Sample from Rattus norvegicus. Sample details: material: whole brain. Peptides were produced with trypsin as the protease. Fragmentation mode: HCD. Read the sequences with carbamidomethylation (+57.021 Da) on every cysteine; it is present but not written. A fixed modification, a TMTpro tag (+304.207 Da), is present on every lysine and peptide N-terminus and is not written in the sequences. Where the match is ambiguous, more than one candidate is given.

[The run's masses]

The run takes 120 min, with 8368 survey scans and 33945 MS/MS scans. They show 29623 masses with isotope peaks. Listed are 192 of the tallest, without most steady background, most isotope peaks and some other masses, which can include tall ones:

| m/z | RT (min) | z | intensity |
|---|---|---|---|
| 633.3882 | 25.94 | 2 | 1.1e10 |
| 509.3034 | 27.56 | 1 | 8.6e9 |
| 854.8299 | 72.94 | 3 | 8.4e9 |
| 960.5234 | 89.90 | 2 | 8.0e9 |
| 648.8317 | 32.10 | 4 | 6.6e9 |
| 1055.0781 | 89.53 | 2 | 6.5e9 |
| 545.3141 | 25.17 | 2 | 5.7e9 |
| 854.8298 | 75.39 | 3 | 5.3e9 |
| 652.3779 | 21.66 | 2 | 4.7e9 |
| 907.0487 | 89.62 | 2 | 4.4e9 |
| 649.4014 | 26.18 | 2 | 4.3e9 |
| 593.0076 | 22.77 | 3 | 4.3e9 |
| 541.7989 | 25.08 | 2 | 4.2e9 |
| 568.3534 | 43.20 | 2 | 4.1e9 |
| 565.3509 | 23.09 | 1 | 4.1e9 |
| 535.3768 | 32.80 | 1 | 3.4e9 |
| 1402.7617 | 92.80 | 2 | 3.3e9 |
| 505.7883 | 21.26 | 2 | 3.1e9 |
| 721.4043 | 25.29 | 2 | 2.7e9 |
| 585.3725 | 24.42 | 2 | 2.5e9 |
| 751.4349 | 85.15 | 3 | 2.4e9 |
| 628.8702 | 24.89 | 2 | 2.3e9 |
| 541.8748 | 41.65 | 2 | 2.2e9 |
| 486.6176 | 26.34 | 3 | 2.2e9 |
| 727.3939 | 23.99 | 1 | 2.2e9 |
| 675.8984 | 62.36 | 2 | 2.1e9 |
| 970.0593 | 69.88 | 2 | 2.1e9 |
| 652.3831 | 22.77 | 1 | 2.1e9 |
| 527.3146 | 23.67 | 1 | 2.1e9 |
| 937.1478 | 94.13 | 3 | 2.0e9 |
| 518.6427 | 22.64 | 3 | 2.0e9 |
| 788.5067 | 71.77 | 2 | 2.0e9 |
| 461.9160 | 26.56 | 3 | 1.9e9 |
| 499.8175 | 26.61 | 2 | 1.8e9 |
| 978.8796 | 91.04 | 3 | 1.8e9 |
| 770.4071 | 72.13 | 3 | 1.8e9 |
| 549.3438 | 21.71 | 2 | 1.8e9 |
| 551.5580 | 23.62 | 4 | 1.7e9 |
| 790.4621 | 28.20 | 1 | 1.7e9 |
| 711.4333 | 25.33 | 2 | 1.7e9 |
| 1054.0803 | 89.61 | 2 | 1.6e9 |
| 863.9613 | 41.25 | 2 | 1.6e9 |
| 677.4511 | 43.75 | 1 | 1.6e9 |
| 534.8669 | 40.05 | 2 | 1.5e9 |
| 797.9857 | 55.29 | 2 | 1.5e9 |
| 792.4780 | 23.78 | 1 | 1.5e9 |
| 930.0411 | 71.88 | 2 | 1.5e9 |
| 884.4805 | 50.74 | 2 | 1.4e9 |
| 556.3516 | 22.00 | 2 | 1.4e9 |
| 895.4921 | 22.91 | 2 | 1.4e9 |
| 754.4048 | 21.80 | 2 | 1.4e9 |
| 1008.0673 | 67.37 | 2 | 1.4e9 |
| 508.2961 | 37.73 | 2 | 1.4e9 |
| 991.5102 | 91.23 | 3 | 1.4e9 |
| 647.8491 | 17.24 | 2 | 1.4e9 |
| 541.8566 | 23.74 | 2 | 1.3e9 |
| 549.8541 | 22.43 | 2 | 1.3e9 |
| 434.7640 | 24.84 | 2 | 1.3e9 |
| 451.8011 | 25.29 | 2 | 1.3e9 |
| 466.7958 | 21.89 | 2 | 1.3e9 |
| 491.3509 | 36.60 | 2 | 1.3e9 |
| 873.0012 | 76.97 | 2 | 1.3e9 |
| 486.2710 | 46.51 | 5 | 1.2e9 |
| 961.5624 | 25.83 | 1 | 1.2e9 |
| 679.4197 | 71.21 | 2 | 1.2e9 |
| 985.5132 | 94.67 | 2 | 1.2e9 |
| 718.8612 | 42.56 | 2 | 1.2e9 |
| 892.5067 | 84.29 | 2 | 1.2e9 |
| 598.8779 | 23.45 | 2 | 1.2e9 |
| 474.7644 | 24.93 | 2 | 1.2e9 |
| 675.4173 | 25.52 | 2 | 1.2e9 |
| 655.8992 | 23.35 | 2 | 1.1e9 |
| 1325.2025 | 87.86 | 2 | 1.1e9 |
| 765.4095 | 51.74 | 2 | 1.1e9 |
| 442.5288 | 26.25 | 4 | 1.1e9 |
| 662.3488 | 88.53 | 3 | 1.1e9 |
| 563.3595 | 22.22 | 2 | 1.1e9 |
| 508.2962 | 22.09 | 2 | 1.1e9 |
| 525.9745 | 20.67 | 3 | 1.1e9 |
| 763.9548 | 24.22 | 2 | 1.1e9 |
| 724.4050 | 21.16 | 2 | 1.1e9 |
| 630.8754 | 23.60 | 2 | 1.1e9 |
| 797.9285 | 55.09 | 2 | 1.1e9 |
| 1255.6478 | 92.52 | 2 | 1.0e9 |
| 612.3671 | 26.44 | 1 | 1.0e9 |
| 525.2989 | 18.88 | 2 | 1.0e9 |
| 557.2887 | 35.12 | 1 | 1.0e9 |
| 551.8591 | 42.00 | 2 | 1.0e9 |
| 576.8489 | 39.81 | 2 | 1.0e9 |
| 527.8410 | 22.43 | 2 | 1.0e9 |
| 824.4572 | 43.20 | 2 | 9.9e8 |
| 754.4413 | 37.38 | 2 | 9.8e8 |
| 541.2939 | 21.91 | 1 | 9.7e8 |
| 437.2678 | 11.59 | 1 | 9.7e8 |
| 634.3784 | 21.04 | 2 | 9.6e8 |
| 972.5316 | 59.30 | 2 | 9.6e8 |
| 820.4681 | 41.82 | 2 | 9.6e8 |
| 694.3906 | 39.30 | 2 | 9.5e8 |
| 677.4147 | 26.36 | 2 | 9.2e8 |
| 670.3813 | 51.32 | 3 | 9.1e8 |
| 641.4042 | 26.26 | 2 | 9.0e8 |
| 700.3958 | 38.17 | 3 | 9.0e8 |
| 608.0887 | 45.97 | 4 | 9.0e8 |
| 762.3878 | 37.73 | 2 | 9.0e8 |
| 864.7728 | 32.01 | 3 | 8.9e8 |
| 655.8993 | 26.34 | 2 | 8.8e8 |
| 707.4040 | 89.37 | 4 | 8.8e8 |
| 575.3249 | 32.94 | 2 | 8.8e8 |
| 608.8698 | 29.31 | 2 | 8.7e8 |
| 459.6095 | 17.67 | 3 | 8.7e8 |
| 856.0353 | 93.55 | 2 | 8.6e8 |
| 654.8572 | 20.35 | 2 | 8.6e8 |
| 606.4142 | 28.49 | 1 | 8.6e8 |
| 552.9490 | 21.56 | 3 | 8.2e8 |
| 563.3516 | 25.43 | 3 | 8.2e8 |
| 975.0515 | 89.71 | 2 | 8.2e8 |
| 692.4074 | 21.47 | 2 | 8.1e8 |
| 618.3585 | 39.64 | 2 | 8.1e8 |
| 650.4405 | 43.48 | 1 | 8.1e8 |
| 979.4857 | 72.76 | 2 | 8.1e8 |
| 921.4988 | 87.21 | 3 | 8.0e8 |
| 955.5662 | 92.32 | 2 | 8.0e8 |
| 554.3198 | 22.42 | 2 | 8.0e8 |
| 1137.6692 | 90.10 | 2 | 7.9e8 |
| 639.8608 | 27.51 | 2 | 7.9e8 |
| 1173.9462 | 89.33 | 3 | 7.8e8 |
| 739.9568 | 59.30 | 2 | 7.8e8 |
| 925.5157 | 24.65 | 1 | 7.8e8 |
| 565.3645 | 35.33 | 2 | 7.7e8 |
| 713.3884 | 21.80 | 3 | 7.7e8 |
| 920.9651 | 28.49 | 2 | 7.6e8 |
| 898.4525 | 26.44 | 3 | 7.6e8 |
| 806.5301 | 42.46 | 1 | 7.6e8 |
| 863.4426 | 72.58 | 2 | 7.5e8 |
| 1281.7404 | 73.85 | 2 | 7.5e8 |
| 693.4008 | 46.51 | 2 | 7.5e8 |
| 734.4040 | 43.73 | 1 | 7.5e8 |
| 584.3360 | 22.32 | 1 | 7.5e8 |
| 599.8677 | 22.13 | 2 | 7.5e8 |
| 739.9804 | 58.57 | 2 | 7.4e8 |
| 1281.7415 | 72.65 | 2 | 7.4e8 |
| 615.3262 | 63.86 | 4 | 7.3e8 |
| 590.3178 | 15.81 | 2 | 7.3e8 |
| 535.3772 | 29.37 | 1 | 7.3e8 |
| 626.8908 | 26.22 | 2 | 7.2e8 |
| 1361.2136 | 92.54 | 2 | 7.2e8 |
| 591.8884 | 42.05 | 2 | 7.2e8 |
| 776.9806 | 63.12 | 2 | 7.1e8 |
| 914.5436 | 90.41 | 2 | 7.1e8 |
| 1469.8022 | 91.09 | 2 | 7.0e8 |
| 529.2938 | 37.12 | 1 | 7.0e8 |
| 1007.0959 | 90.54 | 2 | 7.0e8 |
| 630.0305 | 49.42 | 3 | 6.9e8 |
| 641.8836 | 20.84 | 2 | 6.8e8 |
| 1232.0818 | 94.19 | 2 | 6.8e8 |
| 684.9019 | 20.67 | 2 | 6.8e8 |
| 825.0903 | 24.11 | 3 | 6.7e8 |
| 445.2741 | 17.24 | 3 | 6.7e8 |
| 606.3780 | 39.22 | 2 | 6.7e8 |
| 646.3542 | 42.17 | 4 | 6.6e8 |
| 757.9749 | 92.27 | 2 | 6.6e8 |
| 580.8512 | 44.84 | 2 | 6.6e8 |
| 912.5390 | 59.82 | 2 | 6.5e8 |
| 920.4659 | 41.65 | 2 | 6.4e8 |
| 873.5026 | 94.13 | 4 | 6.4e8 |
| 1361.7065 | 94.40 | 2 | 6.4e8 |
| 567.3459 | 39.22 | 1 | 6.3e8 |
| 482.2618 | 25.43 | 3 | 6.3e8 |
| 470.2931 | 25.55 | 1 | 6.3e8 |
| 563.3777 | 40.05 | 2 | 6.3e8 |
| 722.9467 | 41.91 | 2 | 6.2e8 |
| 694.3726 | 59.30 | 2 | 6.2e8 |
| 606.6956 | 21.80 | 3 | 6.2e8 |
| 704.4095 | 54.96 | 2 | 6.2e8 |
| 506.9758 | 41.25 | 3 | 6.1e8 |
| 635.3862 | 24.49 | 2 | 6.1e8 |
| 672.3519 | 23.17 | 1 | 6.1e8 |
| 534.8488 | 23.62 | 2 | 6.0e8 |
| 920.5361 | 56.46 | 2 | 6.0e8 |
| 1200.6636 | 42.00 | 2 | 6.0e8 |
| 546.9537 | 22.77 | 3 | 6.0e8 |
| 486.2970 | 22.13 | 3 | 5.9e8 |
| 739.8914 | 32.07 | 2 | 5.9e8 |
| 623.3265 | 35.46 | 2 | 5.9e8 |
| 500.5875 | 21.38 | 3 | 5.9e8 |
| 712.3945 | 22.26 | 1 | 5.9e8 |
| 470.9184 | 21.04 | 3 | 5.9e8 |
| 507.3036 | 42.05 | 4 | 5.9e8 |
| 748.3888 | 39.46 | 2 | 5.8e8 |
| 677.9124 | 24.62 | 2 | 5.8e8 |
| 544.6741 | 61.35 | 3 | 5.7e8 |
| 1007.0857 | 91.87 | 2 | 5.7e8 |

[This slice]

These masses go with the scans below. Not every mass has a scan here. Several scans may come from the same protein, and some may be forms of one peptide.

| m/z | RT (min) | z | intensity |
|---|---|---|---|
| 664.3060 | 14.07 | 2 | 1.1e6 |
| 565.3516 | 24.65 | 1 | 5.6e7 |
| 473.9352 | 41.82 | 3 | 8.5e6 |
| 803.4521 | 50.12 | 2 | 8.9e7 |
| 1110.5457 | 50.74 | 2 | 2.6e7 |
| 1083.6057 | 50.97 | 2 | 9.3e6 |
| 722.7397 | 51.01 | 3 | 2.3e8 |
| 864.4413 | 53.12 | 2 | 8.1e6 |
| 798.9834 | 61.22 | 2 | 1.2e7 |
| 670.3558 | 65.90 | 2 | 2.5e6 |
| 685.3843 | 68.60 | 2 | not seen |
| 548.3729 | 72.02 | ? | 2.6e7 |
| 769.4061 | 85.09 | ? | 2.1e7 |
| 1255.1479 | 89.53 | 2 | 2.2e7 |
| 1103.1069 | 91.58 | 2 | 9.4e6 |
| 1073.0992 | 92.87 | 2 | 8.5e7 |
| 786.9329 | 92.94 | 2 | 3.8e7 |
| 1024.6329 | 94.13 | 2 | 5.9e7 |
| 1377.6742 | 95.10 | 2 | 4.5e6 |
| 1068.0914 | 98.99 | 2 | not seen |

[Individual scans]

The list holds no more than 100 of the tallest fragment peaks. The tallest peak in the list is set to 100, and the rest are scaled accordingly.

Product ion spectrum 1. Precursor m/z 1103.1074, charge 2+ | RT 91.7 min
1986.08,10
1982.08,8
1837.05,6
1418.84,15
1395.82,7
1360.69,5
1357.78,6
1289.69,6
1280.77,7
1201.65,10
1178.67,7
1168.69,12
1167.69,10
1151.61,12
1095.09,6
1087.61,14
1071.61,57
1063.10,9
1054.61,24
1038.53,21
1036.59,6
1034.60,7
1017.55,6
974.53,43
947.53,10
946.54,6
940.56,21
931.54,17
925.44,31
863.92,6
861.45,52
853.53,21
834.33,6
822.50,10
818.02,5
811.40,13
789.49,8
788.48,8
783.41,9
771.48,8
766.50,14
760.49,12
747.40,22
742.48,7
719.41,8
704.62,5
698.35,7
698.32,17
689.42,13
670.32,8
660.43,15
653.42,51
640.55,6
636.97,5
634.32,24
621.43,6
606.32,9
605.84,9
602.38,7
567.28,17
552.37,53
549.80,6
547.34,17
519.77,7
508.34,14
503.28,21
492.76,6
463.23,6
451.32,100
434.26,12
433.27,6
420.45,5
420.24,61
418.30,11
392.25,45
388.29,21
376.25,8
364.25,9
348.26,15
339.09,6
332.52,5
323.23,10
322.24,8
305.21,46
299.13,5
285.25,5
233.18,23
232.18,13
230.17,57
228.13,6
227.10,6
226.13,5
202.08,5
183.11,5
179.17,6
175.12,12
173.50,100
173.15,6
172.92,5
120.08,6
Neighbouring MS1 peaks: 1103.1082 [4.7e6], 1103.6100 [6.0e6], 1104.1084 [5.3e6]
Suggested sequence: DM(+15.99)MLNIINSSITTK (98%)
Source protein: T-complex protein 1 subunit gamma (Cct3, Q6P502)
Peak labels: y1 = 451.32 | y2 = 552.37 | y3 = 653.42 | y4 = 766.50 | y5 = 853.53 | y6 = 940.56 | y7 = 1054.61 | y8 = 1167.69 | y9 = 1280.77 | b1 = 420.24 | b2 = 567.28 | b3 = 698.32 | b4 = 811.40 | b5 = 925.44 | b6 = 1038.53 | b7 = 1151.61 | y7-H2O = 1036.59 | b2-CH4SO = 503.28 | b3-CH4SO = 634.32 | b4-CH4SO = 747.40 | b5-CH4SO = 861.45 | b6-CH4SO = 974.53 | b7-CH4SO = 1087.61 | b8-CH4SO = 1201.65 | a1 = 392.25 | a3 = 670.32 | a4 = 783.41 | cleaved tag = 305.21 | y8 13C = 1168.69
Probable co-eluting peptide: SPISVPGGSALISNLGK/2 at m/z 1103.16, with y2 = 508.34 | b3 = 602.38 | y3 = 621.43 | b4 = 689.42 | b5 = 788.48 | y5 = 822.50

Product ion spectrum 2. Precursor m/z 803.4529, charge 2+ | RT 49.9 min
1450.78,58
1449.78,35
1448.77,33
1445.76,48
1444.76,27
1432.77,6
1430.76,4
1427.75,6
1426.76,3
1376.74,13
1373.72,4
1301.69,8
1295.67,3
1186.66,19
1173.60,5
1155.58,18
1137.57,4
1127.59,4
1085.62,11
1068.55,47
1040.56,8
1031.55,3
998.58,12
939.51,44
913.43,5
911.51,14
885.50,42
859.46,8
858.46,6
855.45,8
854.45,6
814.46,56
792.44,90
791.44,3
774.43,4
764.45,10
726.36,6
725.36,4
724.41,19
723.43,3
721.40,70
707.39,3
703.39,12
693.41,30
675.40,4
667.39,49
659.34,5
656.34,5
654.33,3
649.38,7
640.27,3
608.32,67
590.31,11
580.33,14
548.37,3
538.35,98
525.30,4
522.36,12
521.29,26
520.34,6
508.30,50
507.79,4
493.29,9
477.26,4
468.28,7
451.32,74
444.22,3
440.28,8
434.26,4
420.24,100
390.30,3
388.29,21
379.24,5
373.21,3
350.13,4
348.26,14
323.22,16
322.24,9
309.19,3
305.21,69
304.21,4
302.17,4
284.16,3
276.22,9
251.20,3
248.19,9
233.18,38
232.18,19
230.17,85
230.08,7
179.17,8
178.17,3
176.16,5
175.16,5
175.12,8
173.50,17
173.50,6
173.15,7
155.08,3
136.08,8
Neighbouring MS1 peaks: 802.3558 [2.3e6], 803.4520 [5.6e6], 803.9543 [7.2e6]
Suggested sequence: DTSLAFESK (99%)
Source protein: Serine/threonine-protein kinase MRCK beta (Cdc42bpb, Q7TT49)
Peak labels: y1 = 451.32 | y2 = 538.35 | y3 = 667.39 | y4 = 814.46 | y5 = 885.50 | y6 = 998.58 | y7 = 1085.62 | y8 = 1186.66 | b1 = 420.24 | b2 = 521.29 | b3 = 608.32 | b4 = 721.40 | b5 = 792.44 | b6 = 939.51 | b7 = 1068.55 | b8 = 1155.58 | y2-H2O = 520.34 | y3-H2O = 649.38 | b3-H2O = 590.31 | b4-H2O = 703.39 | b5-H2O = 774.43 | b8-H2O = 1137.57 | a2 = 493.29 | a3 = 580.33 | a4 = 693.41 | a5 = 764.45 | a6 = 911.51 | a7 = 1040.56 | a8 = 1127.59 | int. TSL-H2O = 284.16 | int. TSL = 302.17 | int. TSLA = 373.21 | cleaved tag = 305.21

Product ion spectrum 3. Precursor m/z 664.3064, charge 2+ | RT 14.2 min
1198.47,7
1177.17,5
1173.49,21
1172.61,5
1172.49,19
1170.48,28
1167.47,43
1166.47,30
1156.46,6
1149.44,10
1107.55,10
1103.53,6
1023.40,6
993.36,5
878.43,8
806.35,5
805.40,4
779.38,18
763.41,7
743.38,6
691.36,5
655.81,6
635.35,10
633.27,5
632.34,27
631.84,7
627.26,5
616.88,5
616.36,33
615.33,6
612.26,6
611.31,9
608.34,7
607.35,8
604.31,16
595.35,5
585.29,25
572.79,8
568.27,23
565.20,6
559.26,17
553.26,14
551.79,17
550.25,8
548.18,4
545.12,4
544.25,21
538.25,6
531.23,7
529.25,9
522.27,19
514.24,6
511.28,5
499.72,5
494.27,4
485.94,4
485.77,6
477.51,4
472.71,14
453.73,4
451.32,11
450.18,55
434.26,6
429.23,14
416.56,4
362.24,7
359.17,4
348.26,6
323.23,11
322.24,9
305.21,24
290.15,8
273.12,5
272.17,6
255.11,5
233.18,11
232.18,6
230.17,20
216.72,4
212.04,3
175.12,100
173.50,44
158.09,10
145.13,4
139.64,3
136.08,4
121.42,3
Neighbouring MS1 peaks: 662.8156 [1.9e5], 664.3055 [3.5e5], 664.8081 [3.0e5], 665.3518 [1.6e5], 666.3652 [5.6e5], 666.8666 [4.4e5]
Suggested sequence: GCIQDCDR (99%)
Source protein: Sperm-associated antigen 1 (Spag1, Q5U2X2)
Peak labels: y1 = 175.12 | y2 = 290.15 | y3 = 450.18 | y4 = 565.20 | y6 = 806.35 | b1 = 362.24 | b2 = 522.27 | b3 = 635.35 | b4 = 763.41 | b5 = 878.43 | y1-NH3 = 158.09 | y2-NH3 = 273.12 | y4-NH3 = 548.18 | a2 = 494.27 | a3 = 607.35 | cleaved tag = 305.21

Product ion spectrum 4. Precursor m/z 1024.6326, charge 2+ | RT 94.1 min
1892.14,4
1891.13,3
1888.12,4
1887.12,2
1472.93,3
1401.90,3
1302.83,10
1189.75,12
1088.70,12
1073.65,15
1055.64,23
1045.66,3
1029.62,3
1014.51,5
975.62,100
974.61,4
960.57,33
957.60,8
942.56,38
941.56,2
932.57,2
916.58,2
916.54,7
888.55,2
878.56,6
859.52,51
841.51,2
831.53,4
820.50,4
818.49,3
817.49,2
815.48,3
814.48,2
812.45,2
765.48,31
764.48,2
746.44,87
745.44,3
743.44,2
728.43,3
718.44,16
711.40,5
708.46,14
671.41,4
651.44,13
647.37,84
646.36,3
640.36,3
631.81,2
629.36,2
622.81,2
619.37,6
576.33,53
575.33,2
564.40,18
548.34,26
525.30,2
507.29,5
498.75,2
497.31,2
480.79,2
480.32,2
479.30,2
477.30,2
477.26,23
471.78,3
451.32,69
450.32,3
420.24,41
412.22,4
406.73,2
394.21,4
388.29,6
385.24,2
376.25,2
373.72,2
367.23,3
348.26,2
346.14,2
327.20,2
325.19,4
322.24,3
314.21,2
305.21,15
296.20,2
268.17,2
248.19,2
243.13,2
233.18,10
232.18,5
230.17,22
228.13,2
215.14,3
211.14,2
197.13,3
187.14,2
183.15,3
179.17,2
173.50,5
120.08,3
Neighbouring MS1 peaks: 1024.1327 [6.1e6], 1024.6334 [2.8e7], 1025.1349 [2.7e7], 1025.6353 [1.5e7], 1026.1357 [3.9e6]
Suggested sequence: DGVAVITLPLGGSIK (99%)
Source protein: Dmx-like 2 (Dmxl2, F1M3W5)
Peak labels: y1 = 451.32 | y2 = 564.40 | y3 = 651.44 | y4 = 708.46 | y5 = 765.48 | y6 = 878.56 | y7 = 975.62 | y8 = 1088.70 | y9 = 1189.75 | y10 = 1302.83 | y11 = 1401.90 | y12 = 1472.93 | b1 = 420.24 | b2 = 477.26 | b3 = 576.33 | b4 = 647.37 | b5 = 746.44 | b6 = 859.52 | b7 = 960.57 | b8 = 1073.65 | y7-H2O = 957.60 | b4-H2O = 629.36 | b5-H2O = 728.43 | b6-H2O = 841.51 | b7-H2O = 942.56 | b8-H2O = 1055.64 | a3 = 548.34 | a4 = 619.37 | a5 = 718.44 | a6 = 831.53 | a7 = 932.57 | a8 = 1045.66 | int. LP-CO = 183.15 | int. IT-CO = 187.14 | int. IT-H2O = 197.13 | int. LP = 211.14 | int. IT = 215.14 | int. GVA = 228.13 | int. PLG = 268.17 | int. VIT-H2O = 296.20 | int. VIT = 314.21 | int. PLGG = 325.19 | int. GVAV = 327.20 | int. AVIT = 385.24 | int. PLGGS = 412.22 | int. PLGGSI = 525.30 | cleaved tag = 305.21

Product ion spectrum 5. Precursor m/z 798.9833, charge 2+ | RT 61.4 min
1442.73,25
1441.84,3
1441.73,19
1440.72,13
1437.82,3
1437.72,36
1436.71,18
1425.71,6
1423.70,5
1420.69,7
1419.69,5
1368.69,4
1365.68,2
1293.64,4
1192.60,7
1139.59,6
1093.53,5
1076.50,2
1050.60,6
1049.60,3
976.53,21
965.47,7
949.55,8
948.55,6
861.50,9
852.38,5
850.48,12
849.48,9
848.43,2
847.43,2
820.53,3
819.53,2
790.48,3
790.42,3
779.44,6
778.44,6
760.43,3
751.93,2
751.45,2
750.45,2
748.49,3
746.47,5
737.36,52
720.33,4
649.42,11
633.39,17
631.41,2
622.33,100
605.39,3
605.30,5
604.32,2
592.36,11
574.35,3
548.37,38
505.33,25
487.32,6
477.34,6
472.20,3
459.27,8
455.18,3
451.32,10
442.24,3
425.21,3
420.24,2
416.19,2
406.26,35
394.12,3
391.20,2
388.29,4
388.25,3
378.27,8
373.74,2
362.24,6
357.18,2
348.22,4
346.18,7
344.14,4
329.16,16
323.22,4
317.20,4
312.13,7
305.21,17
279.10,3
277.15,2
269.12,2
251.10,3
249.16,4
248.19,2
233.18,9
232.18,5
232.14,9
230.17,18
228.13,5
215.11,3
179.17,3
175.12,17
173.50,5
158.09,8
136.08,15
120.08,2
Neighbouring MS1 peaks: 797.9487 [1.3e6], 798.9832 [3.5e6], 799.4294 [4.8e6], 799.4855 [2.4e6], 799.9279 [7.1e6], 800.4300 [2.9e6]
Suggested sequence: TVSWAVTPK (99%)
Source protein: Alpha-1-macroglobulin (A1m, Q63041)
Peak labels: y1 = 451.32 | y2 = 548.37 | y3 = 649.42 | y4 = 748.49 | y5 = 819.53 | b1 = 406.26 | b2 = 505.33 | b3 = 592.36 | b4 = 778.44 | b5 = 849.48 | b6 = 948.55 | b7 = 1049.60 | y3-H2O = 631.41 | b2-H2O = 487.32 | b3-H2O = 574.35 | b4-H2O = 760.43 | a1 = 378.27 | a2 = 477.34 | a4 = 750.45 | cleaved tag = 305.21

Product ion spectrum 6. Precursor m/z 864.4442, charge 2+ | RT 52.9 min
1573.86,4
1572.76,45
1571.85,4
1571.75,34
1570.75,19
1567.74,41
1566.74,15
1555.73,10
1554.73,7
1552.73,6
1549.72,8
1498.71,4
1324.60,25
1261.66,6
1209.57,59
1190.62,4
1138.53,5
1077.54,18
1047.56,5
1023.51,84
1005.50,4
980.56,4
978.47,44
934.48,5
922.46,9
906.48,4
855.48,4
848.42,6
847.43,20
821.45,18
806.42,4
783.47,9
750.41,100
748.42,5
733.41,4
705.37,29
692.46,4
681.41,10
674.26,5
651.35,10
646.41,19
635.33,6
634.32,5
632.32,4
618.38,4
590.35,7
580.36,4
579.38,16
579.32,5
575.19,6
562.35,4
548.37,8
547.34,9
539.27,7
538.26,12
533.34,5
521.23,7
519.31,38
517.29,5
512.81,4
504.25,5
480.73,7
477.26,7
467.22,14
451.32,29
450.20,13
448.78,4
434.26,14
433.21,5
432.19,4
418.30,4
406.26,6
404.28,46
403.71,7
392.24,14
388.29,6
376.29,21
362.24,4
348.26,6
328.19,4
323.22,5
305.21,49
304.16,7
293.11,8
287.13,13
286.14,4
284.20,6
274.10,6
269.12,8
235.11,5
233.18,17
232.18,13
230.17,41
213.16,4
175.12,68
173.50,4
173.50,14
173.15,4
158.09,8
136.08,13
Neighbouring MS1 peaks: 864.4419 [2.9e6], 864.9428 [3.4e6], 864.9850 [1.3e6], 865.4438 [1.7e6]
Suggested sequence: VDADTGDVLAYER (99%)
Source protein: Cadherin-5 (Cdh5, F1M7E5)
Peak labels: y1 = 175.12 | y2 = 304.16 | y3 = 467.22 | y4 = 538.26 | y5 = 651.35 | y6 = 750.41 | y8 = 922.46 | y9 = 1023.51 | y10 = 1138.53 | y11 = 1209.57 | y12 = 1324.60 | b1 = 404.28 | b2 = 519.31 | b3 = 590.35 | b4 = 705.37 | b5 = 806.42 | b7 = 978.47 | b8 = 1077.54 | b9 = 1190.62 | b10 = 1261.66 | y1-NH3 = 158.09 | y2-NH3 = 287.13 | y3-NH3 = 450.20 | y4-NH3 = 521.23 | y5-NH3 = 634.32 | y7-H2O = 847.43 | y7-NH3 = 848.42 | y9-H2O = 1005.50 | a1 = 376.29 | a3 = 562.35 | int. VL = 213.16 | int. AY = 235.11 | int. DTG = 274.10 | int. VLA = 284.20 | int. YE = 293.11 | int. DVL = 328.19 | Imm-Y = 136.08 | cleaved tag = 305.21

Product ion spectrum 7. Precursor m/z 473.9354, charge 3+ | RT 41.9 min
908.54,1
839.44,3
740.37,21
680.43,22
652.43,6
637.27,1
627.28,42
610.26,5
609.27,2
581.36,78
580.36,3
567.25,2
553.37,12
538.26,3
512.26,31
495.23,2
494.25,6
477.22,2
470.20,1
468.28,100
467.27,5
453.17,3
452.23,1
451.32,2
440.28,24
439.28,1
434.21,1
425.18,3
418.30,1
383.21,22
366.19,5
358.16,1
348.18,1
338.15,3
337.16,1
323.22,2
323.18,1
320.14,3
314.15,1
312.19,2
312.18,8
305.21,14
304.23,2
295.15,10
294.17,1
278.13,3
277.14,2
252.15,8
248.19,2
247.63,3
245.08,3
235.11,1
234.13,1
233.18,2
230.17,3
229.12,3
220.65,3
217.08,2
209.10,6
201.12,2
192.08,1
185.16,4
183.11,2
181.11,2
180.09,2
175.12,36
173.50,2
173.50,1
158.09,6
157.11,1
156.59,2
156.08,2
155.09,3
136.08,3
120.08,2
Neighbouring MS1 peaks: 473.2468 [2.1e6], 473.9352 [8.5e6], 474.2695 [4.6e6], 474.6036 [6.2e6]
Suggested sequence: YLVIDEAHR (99%)
Source protein: SWI/SNF related, matrix associated, actin dependent regulator of chromatin, subfamily a, member 5 (Smarca5, A0A8I5ZQQ5)
Peak labels: y1 = 175.12 | y2 = 312.18 | y2²⁺ = 156.59 | y3 = 383.21 | y4 = 512.26 | y5 = 627.28 | y5²⁺ = 314.15 | y6 = 740.37 | y7 = 839.44 | b1 = 468.28 | b2 = 581.36 | b3 = 680.43 | b5 = 908.54 | y1-H2O = 157.11 | y1-NH3 = 158.09 | y2-H2O = 294.17 | y2-NH3 = 295.15 | y3-NH3 = 366.19 | y4-H2O = 494.25 | y4-NH3 = 495.23 | y4-H2O²⁺ = 247.63 | y5-H2O = 609.27 | y5-NH3 = 610.26 | a1 = 440.28 | a2 = 553.37 | a3 = 652.43 | int. AH-CO = 181.11 | int. ID-CO = 201.12 | int. AH = 209.10 | int. DE-CO = 217.08 | int. ID = 229.12 | int. DE = 245.08 | int. EAH-H2O = 320.14 | int. EAH = 338.15 | int. IDE = 358.16 | int. DEAH = 453.17 | Imm-Y = 136.08 | cleaved tag = 305.21

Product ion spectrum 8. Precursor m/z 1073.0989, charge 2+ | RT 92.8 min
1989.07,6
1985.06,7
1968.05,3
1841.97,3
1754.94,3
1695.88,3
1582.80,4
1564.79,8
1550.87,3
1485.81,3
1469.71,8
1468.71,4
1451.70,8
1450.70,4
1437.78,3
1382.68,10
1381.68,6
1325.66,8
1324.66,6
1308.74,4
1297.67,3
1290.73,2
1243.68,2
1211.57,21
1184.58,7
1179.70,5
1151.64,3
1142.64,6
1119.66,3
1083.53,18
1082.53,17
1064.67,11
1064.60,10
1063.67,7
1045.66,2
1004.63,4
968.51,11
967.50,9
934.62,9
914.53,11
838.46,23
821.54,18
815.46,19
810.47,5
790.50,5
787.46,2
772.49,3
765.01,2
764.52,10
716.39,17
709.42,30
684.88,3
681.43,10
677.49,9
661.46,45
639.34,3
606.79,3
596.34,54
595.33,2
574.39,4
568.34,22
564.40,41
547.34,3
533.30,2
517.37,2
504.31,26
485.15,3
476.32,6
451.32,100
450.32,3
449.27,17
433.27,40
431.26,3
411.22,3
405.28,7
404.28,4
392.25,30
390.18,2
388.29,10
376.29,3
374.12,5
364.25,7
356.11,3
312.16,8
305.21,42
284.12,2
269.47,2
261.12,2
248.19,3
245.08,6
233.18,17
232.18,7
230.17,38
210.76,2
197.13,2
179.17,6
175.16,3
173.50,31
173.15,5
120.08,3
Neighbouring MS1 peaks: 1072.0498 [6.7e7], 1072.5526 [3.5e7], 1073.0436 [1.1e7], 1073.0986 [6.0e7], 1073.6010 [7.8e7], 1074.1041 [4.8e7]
Suggested sequence: SGFIEEDELGSILK (99%)
Source protein: Parvalbumin alpha (Pvalb, P02625)
Peak labels: y1 = 451.32 | y2 = 564.40 | y3 = 677.49 | y4 = 764.52 | y5 = 821.54 | y6 = 934.62 | y7 = 1063.67 | b1 = 392.25 | b2 = 449.27 | b3 = 596.34 | b4 = 709.42 | b5 = 838.46 | b6 = 967.50 | b7 = 1082.53 | b8 = 1211.57 | b9 = 1324.66 | b10 = 1381.68 | b11 = 1468.71 | y7-H2O = 1045.66 | b2-H2O = 431.26 | b11-H2O = 1450.70 | a1 = 364.25 | a3 = 568.34 | a4 = 681.43 | a5 = 810.47 | int. ED = 245.08 | int. EED-H2O = 356.11 | int. EED = 374.12 | Imm-F = 120.08 | cleaved tag = 305.21 | b7 13C = 1083.53 | b9 13C = 1325.66 | b10 13C = 1382.68
Probable co-eluting peptide: QAPDVVLDTLEPLK/2 at m/z 1073.63, with b2 = 504.31 | y3 = 661.46 | b4 = 716.39 | y4 = 790.50 | b5 = 815.46 | b6 = 914.53 | y6 = 1004.63 | y7 = 1119.66 | b8 = 1142.64 | b9 = 1243.68 | b11 = 1485.81

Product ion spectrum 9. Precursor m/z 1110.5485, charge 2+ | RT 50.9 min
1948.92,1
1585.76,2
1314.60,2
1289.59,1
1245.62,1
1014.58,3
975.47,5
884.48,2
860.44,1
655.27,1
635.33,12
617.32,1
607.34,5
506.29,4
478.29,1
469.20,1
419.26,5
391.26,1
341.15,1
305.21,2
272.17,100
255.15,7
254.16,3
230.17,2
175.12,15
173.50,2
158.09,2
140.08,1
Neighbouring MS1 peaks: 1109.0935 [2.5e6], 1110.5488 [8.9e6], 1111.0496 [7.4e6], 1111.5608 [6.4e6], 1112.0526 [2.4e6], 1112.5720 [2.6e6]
Suggested sequence: NSEPQDQGELFQGVDPR (99%)
Source protein: Neurosecretory protein VGF (Vgf, P20156)
Peak labels: y1 = 175.12 | y2 = 272.17 | y11 = 1245.62 | y14 = 1585.76 | b1 = 419.26 | b2 = 506.29 | b3 = 635.33 | b5 = 860.44 | b6 = 975.47 | b9 = 1289.59 | b15 = 1948.92 | y1-NH3 = 158.09 | y2-H2O = 254.16 | y2-NH3 = 255.15 | b3-H2O = 617.32 | a1 = 391.26 | a2 = 478.29 | a3 = 607.34 | int. PQD = 341.15 | int. PQDQ = 469.20 | int. PQDQGE = 655.27 | cleaved tag = 305.21

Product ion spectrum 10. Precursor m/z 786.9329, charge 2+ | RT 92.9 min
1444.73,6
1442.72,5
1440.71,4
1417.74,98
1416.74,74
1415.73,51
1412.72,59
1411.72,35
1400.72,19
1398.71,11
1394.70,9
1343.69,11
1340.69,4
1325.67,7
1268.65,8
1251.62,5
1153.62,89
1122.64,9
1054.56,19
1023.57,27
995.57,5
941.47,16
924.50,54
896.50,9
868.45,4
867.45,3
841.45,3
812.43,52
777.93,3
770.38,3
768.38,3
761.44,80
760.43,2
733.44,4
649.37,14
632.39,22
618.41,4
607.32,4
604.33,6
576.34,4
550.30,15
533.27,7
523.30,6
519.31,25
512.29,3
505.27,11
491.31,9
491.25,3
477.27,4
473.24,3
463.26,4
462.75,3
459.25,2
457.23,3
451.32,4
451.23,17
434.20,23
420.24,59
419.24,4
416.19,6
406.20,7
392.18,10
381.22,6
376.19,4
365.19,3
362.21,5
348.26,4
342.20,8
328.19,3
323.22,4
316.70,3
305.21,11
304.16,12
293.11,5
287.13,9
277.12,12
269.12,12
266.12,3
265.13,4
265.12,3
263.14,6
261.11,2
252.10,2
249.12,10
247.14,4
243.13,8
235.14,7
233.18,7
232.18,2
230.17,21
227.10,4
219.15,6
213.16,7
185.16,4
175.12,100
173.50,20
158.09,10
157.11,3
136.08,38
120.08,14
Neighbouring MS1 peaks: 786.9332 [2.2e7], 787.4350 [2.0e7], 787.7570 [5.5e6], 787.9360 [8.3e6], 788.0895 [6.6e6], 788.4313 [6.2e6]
Suggested sequence: DVLEYVVFER (99%)
Source protein: Large ribosomal subunit protein mL45 (Mrpl45, A0A8I5ZTB9)
Peak labels: y1 = 175.12 | y2 = 304.16 | y3 = 451.23 | y4 = 550.30 | y5 = 649.37 | y6 = 812.43 | y7 = 941.47 | y8 = 1054.56 | y9 = 1153.62 | b1 = 420.24 | b2 = 519.31 | b3 = 632.39 | b4 = 761.44 | b5 = 924.50 | b6 = 1023.57 | b7 = 1122.64 | y1-H2O = 157.11 | y1-NH3 = 158.09 | y2-NH3 = 287.13 | y3-NH3 = 434.20 | y4-NH3 = 533.27 | a2 = 491.31 | a4 = 733.44 | a5 = 896.50 | a6 = 995.57 | parent-H2O²⁺ = 777.93 | int. VL-CO = 185.16 | int. VL = 213.16 | int. VF-CO = 219.15 | int. YV-CO = 235.14 | int. LE = 243.13 | int. VF = 247.14 | int. FE-CO = 249.12 | int. YV = 263.14 | int. EY-CO = 265.12 | int. FE = 277.12 | int. EY = 293.11 | int. VLE = 342.20 | int. YVV = 362.21 | int. VFE = 376.19 | int. EYV = 392.18 | int. LEY = 406.20 | int. EYVV = 491.25 | int. VLEY = 505.27 | Imm-F = 120.08 | Imm-Y = 136.08 | cleaved tag = 305.21

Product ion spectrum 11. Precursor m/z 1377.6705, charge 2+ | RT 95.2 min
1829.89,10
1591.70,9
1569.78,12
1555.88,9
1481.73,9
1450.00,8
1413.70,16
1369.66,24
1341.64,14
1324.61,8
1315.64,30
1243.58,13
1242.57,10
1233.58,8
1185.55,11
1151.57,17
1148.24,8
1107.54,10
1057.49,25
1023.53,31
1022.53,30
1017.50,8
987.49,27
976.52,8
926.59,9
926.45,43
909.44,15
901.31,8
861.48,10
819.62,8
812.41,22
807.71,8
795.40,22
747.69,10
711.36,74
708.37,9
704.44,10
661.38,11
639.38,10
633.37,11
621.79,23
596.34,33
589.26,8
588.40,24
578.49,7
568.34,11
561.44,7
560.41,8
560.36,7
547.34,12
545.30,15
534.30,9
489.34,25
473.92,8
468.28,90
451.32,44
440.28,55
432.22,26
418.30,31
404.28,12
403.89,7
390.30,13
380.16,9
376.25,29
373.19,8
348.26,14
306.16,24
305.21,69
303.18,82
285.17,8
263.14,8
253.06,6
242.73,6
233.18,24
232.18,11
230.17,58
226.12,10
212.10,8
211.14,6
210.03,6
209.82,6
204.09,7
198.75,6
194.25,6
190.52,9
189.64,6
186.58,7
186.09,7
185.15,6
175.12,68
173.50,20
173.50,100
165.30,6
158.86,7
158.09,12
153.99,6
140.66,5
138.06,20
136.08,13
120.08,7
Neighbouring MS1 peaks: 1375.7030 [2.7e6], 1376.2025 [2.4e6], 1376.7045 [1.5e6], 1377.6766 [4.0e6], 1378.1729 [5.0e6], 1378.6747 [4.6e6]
Suggested sequence: YQDTNMQGVVYELNSYIEQR (99%)
Source protein: cAMP and cAMP-inhibited cGMP 3',5'-cyclic phosphodiesterase 10A (Pde10a, Q9QYJ6)
Peak labels: y1 = 175.12 | y2 = 303.18 | y3 = 432.22 | y4 = 545.30 | y5 = 708.37 | y6 = 795.40 | y7 = 909.44 | y8 = 1022.53 | y9 = 1151.57 | y11 = 1413.70 | y13 = 1569.78 | b1 = 468.28 | b2 = 596.34 | b3 = 711.36 | b4 = 812.41 | b5 = 926.45 | b6 = 1057.49 | b7 = 1185.55 | b8 = 1242.57 | b9 = 1341.64 | y1-NH3 = 158.09 | y2-H2O = 285.17 | b9-NH3 = 1324.61 | a1 = 440.28 | a2 = 568.34 | int. QG = 186.09 | int. VY = 263.14 | Imm-Y = 136.08 | cleaved tag = 305.21 | y8 13C = 1023.53 | b8 13C = 1243.58

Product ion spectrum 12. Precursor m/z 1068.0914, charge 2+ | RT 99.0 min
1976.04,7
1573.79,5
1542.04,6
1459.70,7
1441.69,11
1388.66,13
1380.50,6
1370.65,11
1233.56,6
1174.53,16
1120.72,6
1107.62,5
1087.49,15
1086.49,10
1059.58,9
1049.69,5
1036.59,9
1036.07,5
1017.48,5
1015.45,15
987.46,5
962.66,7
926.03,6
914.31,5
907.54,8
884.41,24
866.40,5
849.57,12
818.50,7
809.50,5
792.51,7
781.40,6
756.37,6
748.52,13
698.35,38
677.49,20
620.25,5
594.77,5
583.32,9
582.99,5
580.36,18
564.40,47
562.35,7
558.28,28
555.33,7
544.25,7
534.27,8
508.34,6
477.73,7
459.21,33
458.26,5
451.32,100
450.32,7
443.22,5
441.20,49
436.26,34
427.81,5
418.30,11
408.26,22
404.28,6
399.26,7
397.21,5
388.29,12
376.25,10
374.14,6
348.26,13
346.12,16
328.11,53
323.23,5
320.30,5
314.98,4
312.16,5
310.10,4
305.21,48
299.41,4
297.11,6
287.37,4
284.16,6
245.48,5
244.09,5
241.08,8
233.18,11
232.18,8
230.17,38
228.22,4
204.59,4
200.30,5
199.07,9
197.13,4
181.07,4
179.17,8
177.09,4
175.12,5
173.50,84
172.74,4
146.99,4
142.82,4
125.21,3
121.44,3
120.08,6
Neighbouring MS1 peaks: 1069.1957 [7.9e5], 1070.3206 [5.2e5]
Suggested sequence: MFDGEMASLTAILK (99%)
Source protein: protein-ribulosamine 3-kinase (Fn3krp, F7F739)
Peak labels: y1 = 451.32 | y2 = 564.40 | y3 = 677.49 | y4 = 748.52 | y5 = 849.57 | y6 = 962.66 | y7 = 1049.69 | y8 = 1120.72 | b1 = 436.26 | b2 = 583.32 | b3 = 698.35 | b5 = 884.41 | b6 = 1015.45 | b7 = 1086.49 | b5-H2O = 866.40 | a1 = 408.26 | a2 = 555.33 | a6 = 987.46 | parent-NH3²⁺ = 1059.58 | int. LTAI = 399.26 | Imm-F = 120.08 | cleaved tag = 305.21

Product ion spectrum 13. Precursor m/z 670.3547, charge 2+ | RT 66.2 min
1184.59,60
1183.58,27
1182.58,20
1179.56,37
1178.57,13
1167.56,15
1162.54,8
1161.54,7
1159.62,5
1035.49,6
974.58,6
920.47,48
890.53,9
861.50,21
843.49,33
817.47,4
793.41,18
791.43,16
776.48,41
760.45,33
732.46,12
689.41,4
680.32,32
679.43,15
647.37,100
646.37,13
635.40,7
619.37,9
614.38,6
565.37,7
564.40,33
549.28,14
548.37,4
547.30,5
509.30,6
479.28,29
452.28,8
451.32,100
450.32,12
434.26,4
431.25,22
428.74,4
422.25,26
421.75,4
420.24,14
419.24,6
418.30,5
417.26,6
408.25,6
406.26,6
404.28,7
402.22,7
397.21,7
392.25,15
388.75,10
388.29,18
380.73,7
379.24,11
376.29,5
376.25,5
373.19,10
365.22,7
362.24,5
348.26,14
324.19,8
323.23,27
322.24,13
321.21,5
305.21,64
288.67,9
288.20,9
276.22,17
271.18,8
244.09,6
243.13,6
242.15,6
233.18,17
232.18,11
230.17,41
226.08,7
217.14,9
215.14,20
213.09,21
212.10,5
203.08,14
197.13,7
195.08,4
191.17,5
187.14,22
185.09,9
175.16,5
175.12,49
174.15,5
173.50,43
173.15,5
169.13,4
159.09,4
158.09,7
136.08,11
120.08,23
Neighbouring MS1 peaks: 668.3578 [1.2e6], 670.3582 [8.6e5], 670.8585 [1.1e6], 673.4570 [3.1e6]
Suggested sequence: DEMLQMIR (99%)
Source protein: SWI/SNF related, matrix associated, actin dependent regulator of chromatin, subfamily a, member 5 (Smarca5, A0A8I5ZQQ5)
Peak labels: y1 = 175.12 | y2 = 288.20 | y3 = 419.24 | y4 = 547.30 | y6 = 791.43 | y7 = 920.47 | b1 = 420.24 | b2 = 549.28 | b3 = 680.32 | b4 = 793.41 | y1-NH3 = 158.09 | y2-NH3 = 271.18 | y3-NH3 = 402.22 | b6-NH3 = 1035.49 | a1 = 392.25 | cleaved tag = 305.21

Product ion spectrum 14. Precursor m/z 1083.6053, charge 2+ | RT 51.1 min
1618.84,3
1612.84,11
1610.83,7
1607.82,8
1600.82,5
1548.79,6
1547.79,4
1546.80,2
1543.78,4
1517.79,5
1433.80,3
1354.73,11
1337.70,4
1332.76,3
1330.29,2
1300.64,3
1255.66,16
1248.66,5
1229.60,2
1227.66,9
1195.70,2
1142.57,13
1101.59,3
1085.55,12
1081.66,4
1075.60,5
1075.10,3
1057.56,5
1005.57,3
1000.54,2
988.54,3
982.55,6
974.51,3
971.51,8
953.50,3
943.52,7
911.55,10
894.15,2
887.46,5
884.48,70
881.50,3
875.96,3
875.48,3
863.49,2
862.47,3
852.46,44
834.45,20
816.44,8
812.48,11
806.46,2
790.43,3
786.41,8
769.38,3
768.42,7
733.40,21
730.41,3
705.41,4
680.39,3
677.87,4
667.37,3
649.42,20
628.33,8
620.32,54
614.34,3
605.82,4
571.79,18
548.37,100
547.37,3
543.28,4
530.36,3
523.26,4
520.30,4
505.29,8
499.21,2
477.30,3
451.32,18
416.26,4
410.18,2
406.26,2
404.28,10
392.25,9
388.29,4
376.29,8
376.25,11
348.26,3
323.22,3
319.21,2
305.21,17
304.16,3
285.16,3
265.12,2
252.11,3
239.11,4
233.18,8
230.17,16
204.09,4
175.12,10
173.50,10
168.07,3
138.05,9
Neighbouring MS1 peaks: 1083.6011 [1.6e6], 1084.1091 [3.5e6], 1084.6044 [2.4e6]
Suggested sequence: AEDITHNGIVYTPK (99%)
Source protein: Alpha-1-macroglobulin (A1m, Q63041)
Peak labels: y1 = 451.32 | y2 = 548.37 | y3 = 649.42 | y4 = 812.48 | y5 = 911.55 | y7 = 1081.66 | y8 = 1195.70 | y9 = 1332.76 | y10 = 1433.80 | b1 = 376.25 | b2 = 505.29 | b3 = 620.32 | b4 = 733.40 | b5 = 834.45 | b6 = 971.51 | b7 = 1085.55 | b7²⁺ = 543.28 | b8 = 1142.57 | b8²⁺ = 571.79 | b9 = 1255.66 | b9²⁺ = 628.33 | b10 = 1354.73 | b10²⁺ = 677.87 | b11 = 1517.79 | b12 = 1618.84 | y2-H2O = 530.36 | b5-H2O = 816.44 | b6-H2O = 953.50 | b10-NH3 = 1337.70 | b12-H2O = 1600.82 | a1 = 348.26 | a2 = 477.30 | a4 = 705.41 | a5 = 806.46 | a6 = 943.52 | a7 = 1057.56 | a9 = 1227.66 | parent-NH3²⁺ = 1075.10 | int. TH = 239.11 | int. HN = 252.11 | int. YT = 265.12 | int. NGI = 285.16 | int. THNG = 410.18 | cleaved tag = 305.21 | parent-NH3²⁺ 13C = 1075.60

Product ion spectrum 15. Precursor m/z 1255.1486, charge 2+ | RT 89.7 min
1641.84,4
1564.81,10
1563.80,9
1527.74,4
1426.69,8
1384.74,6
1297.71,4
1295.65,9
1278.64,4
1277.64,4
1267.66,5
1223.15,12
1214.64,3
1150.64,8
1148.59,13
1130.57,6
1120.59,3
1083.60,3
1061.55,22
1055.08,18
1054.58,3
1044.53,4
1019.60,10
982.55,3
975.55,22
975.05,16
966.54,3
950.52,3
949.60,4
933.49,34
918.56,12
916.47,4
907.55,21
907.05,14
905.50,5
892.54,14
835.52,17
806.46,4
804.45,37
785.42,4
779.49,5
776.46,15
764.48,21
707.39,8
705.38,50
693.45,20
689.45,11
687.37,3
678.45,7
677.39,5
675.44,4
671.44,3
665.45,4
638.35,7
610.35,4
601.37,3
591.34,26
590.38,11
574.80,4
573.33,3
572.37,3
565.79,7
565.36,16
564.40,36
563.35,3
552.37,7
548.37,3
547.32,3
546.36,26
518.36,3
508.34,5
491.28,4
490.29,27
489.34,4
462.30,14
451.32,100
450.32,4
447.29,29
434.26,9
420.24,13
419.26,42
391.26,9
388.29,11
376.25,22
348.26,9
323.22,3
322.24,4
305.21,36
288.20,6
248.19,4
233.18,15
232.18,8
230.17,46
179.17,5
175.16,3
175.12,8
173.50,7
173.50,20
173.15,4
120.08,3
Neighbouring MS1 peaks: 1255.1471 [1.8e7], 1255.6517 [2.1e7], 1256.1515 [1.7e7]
Suggested sequence: NATNVEQSFMTM(+15.99)AAEIK (99%)
Source protein: Ras-related protein Rab-1A (Rab1A, Q6NYB7)
Peak labels: y1 = 451.32 | y2 = 564.40 | y3 = 693.45 | y4 = 764.48 | y5 = 835.52 | y6 = 982.55 | y7 = 1083.60 | y8 = 1214.64 | b1 = 419.26 | b2 = 490.29 | b3 = 591.34 | b4 = 705.38 | b5 = 804.45 | b6 = 933.49 | b7 = 1061.55 | b8 = 1148.59 | b9 = 1295.65 | b10 = 1426.69 | b11 = 1527.74 | y3-H2O = 675.44 | y6-CH4SO = 918.56 | y7-CH4SO = 1019.60 | y8-CH4SO = 1150.64 | y9-CH4SO = 1297.71 | y10-CH4SO = 1384.74 | y12-CH4SO = 1641.84 | b3-H2O = 573.33 | b4-H2O = 687.37 | b6-NH3 = 916.47 | b7-NH3 = 1044.53 | b8-H2O = 1130.57 | b9-H2O = 1277.64 | a1 = 391.26 | a2 = 462.30 | a3 = 563.35 | a4 = 677.39 | a5 = 776.46 | a6 = 905.50 | a8 = 1120.59 | a9 = 1267.66 | parent-CH4SO²⁺ = 1223.15 | Imm-F = 120.08 | cleaved tag = 305.21 | b9-H2O 13C = 1278.64

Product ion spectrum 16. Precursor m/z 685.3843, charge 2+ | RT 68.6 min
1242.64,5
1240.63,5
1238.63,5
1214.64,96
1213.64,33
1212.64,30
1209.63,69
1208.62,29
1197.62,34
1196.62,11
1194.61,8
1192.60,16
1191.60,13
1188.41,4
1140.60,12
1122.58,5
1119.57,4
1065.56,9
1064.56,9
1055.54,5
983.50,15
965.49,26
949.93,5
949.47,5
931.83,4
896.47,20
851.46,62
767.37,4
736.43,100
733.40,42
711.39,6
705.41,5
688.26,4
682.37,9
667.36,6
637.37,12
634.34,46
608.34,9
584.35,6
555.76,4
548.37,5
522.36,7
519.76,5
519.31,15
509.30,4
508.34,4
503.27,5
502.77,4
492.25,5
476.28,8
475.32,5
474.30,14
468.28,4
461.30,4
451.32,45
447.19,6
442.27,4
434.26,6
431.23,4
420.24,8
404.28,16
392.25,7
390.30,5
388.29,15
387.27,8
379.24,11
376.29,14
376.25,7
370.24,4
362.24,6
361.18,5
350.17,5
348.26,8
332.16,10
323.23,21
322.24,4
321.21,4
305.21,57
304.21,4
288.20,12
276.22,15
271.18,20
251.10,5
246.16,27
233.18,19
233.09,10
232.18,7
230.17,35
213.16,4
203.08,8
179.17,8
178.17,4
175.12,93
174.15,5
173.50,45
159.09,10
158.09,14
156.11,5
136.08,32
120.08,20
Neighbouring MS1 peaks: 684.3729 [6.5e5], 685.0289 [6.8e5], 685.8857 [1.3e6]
Suggested sequence: VDDVYSVLR (99%)
Source protein: protein-serine/threonine phosphatase (Ctdsp1, A0A8I6ACZ1)
Peak labels: y1 = 175.12 | y2 = 288.20 | y3 = 387.27 | y4 = 474.30 | y5 = 637.37 | y6 = 736.43 | y7 = 851.46 | b1 = 404.28 | b2 = 519.31 | b3 = 634.34 | b4 = 733.40 | b5 = 896.47 | b6 = 983.50 | y1-NH3 = 158.09 | y2-NH3 = 271.18 | y3-NH3 = 370.24 | y8-NH3 = 949.47 | b6-H2O = 965.49 | b7-H2O = 1064.56 | a1 = 376.29 | a4 = 705.41 | int. VYS-H2O = 332.16 | int. VYS = 350.17 | Imm-Y = 136.08 | cleaved tag = 305.21 | b7-H2O 13C = 1065.56

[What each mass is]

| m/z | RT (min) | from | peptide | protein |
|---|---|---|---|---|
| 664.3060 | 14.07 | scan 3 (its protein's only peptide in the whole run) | GCIQDCDR | Spag1 (rests on one peptide) |
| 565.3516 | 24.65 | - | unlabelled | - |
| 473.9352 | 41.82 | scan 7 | YLVIDEAHR | Smarca5 |
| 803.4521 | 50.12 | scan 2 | DTSLAFESK | Cdc42bpb |
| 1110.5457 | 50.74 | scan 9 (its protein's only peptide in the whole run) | NSEPQDQGELFQGVDPR | Vgf (rests on one peptide) |
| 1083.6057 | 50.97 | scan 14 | AEDITHNGIVYTPK | A1m |
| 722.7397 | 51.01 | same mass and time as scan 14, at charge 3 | AEDITHNGIVYTPK | A1m |
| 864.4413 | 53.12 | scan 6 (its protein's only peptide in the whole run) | VDADTGDVLAYER | Cdh5 (rests on one peptide) |
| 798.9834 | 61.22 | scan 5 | TVSWAVTPK | A1m |
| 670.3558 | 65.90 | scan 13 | DEMLQMIR | Smarca5 |
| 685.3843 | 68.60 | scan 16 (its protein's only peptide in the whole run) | VDDVYSVLR | Ctdsp1 (rests on one peptide) |
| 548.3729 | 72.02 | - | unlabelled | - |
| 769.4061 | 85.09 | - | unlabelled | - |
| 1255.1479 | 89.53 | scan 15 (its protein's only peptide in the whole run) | NATNVEQSFMTM(+15.99)AAEIK | Rab1A (rests on one peptide) |
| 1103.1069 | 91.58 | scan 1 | DM(+15.99)MLNIINSSITTK | Cct3 |
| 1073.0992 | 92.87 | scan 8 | SGFIEEDELGSILK | Pvalb |
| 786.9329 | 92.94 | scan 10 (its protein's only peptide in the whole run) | DVLEYVVFER | Mrpl45 (rests on one peptide) |
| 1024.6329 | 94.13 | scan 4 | DGVAVITLPLGGSIK | Dmxl2 |
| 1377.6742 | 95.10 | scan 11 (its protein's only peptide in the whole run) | YQDTNMQGVVYELNSYIEQR | Pde10a (rests on one peptide) |
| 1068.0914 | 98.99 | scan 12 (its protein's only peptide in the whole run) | MFDGEMASLTAILK | Fn3krp (rests on one peptide) |

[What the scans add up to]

- Scans 5 and 14: 2 peptides of Alpha-1-macroglobulin (A1m, Q63041). These scans cover residues 645-658 and 869-877 of its 1500 residues.
- Scans 7 and 13: 2 peptides of SWI/SNF related, matrix associated, actin dependent regulator of chromatin, subfamily a, member 5 (Smarca5, A0A8I5ZQQ5). These scans cover residues 303-311 and 647-654 of its 1051 residues.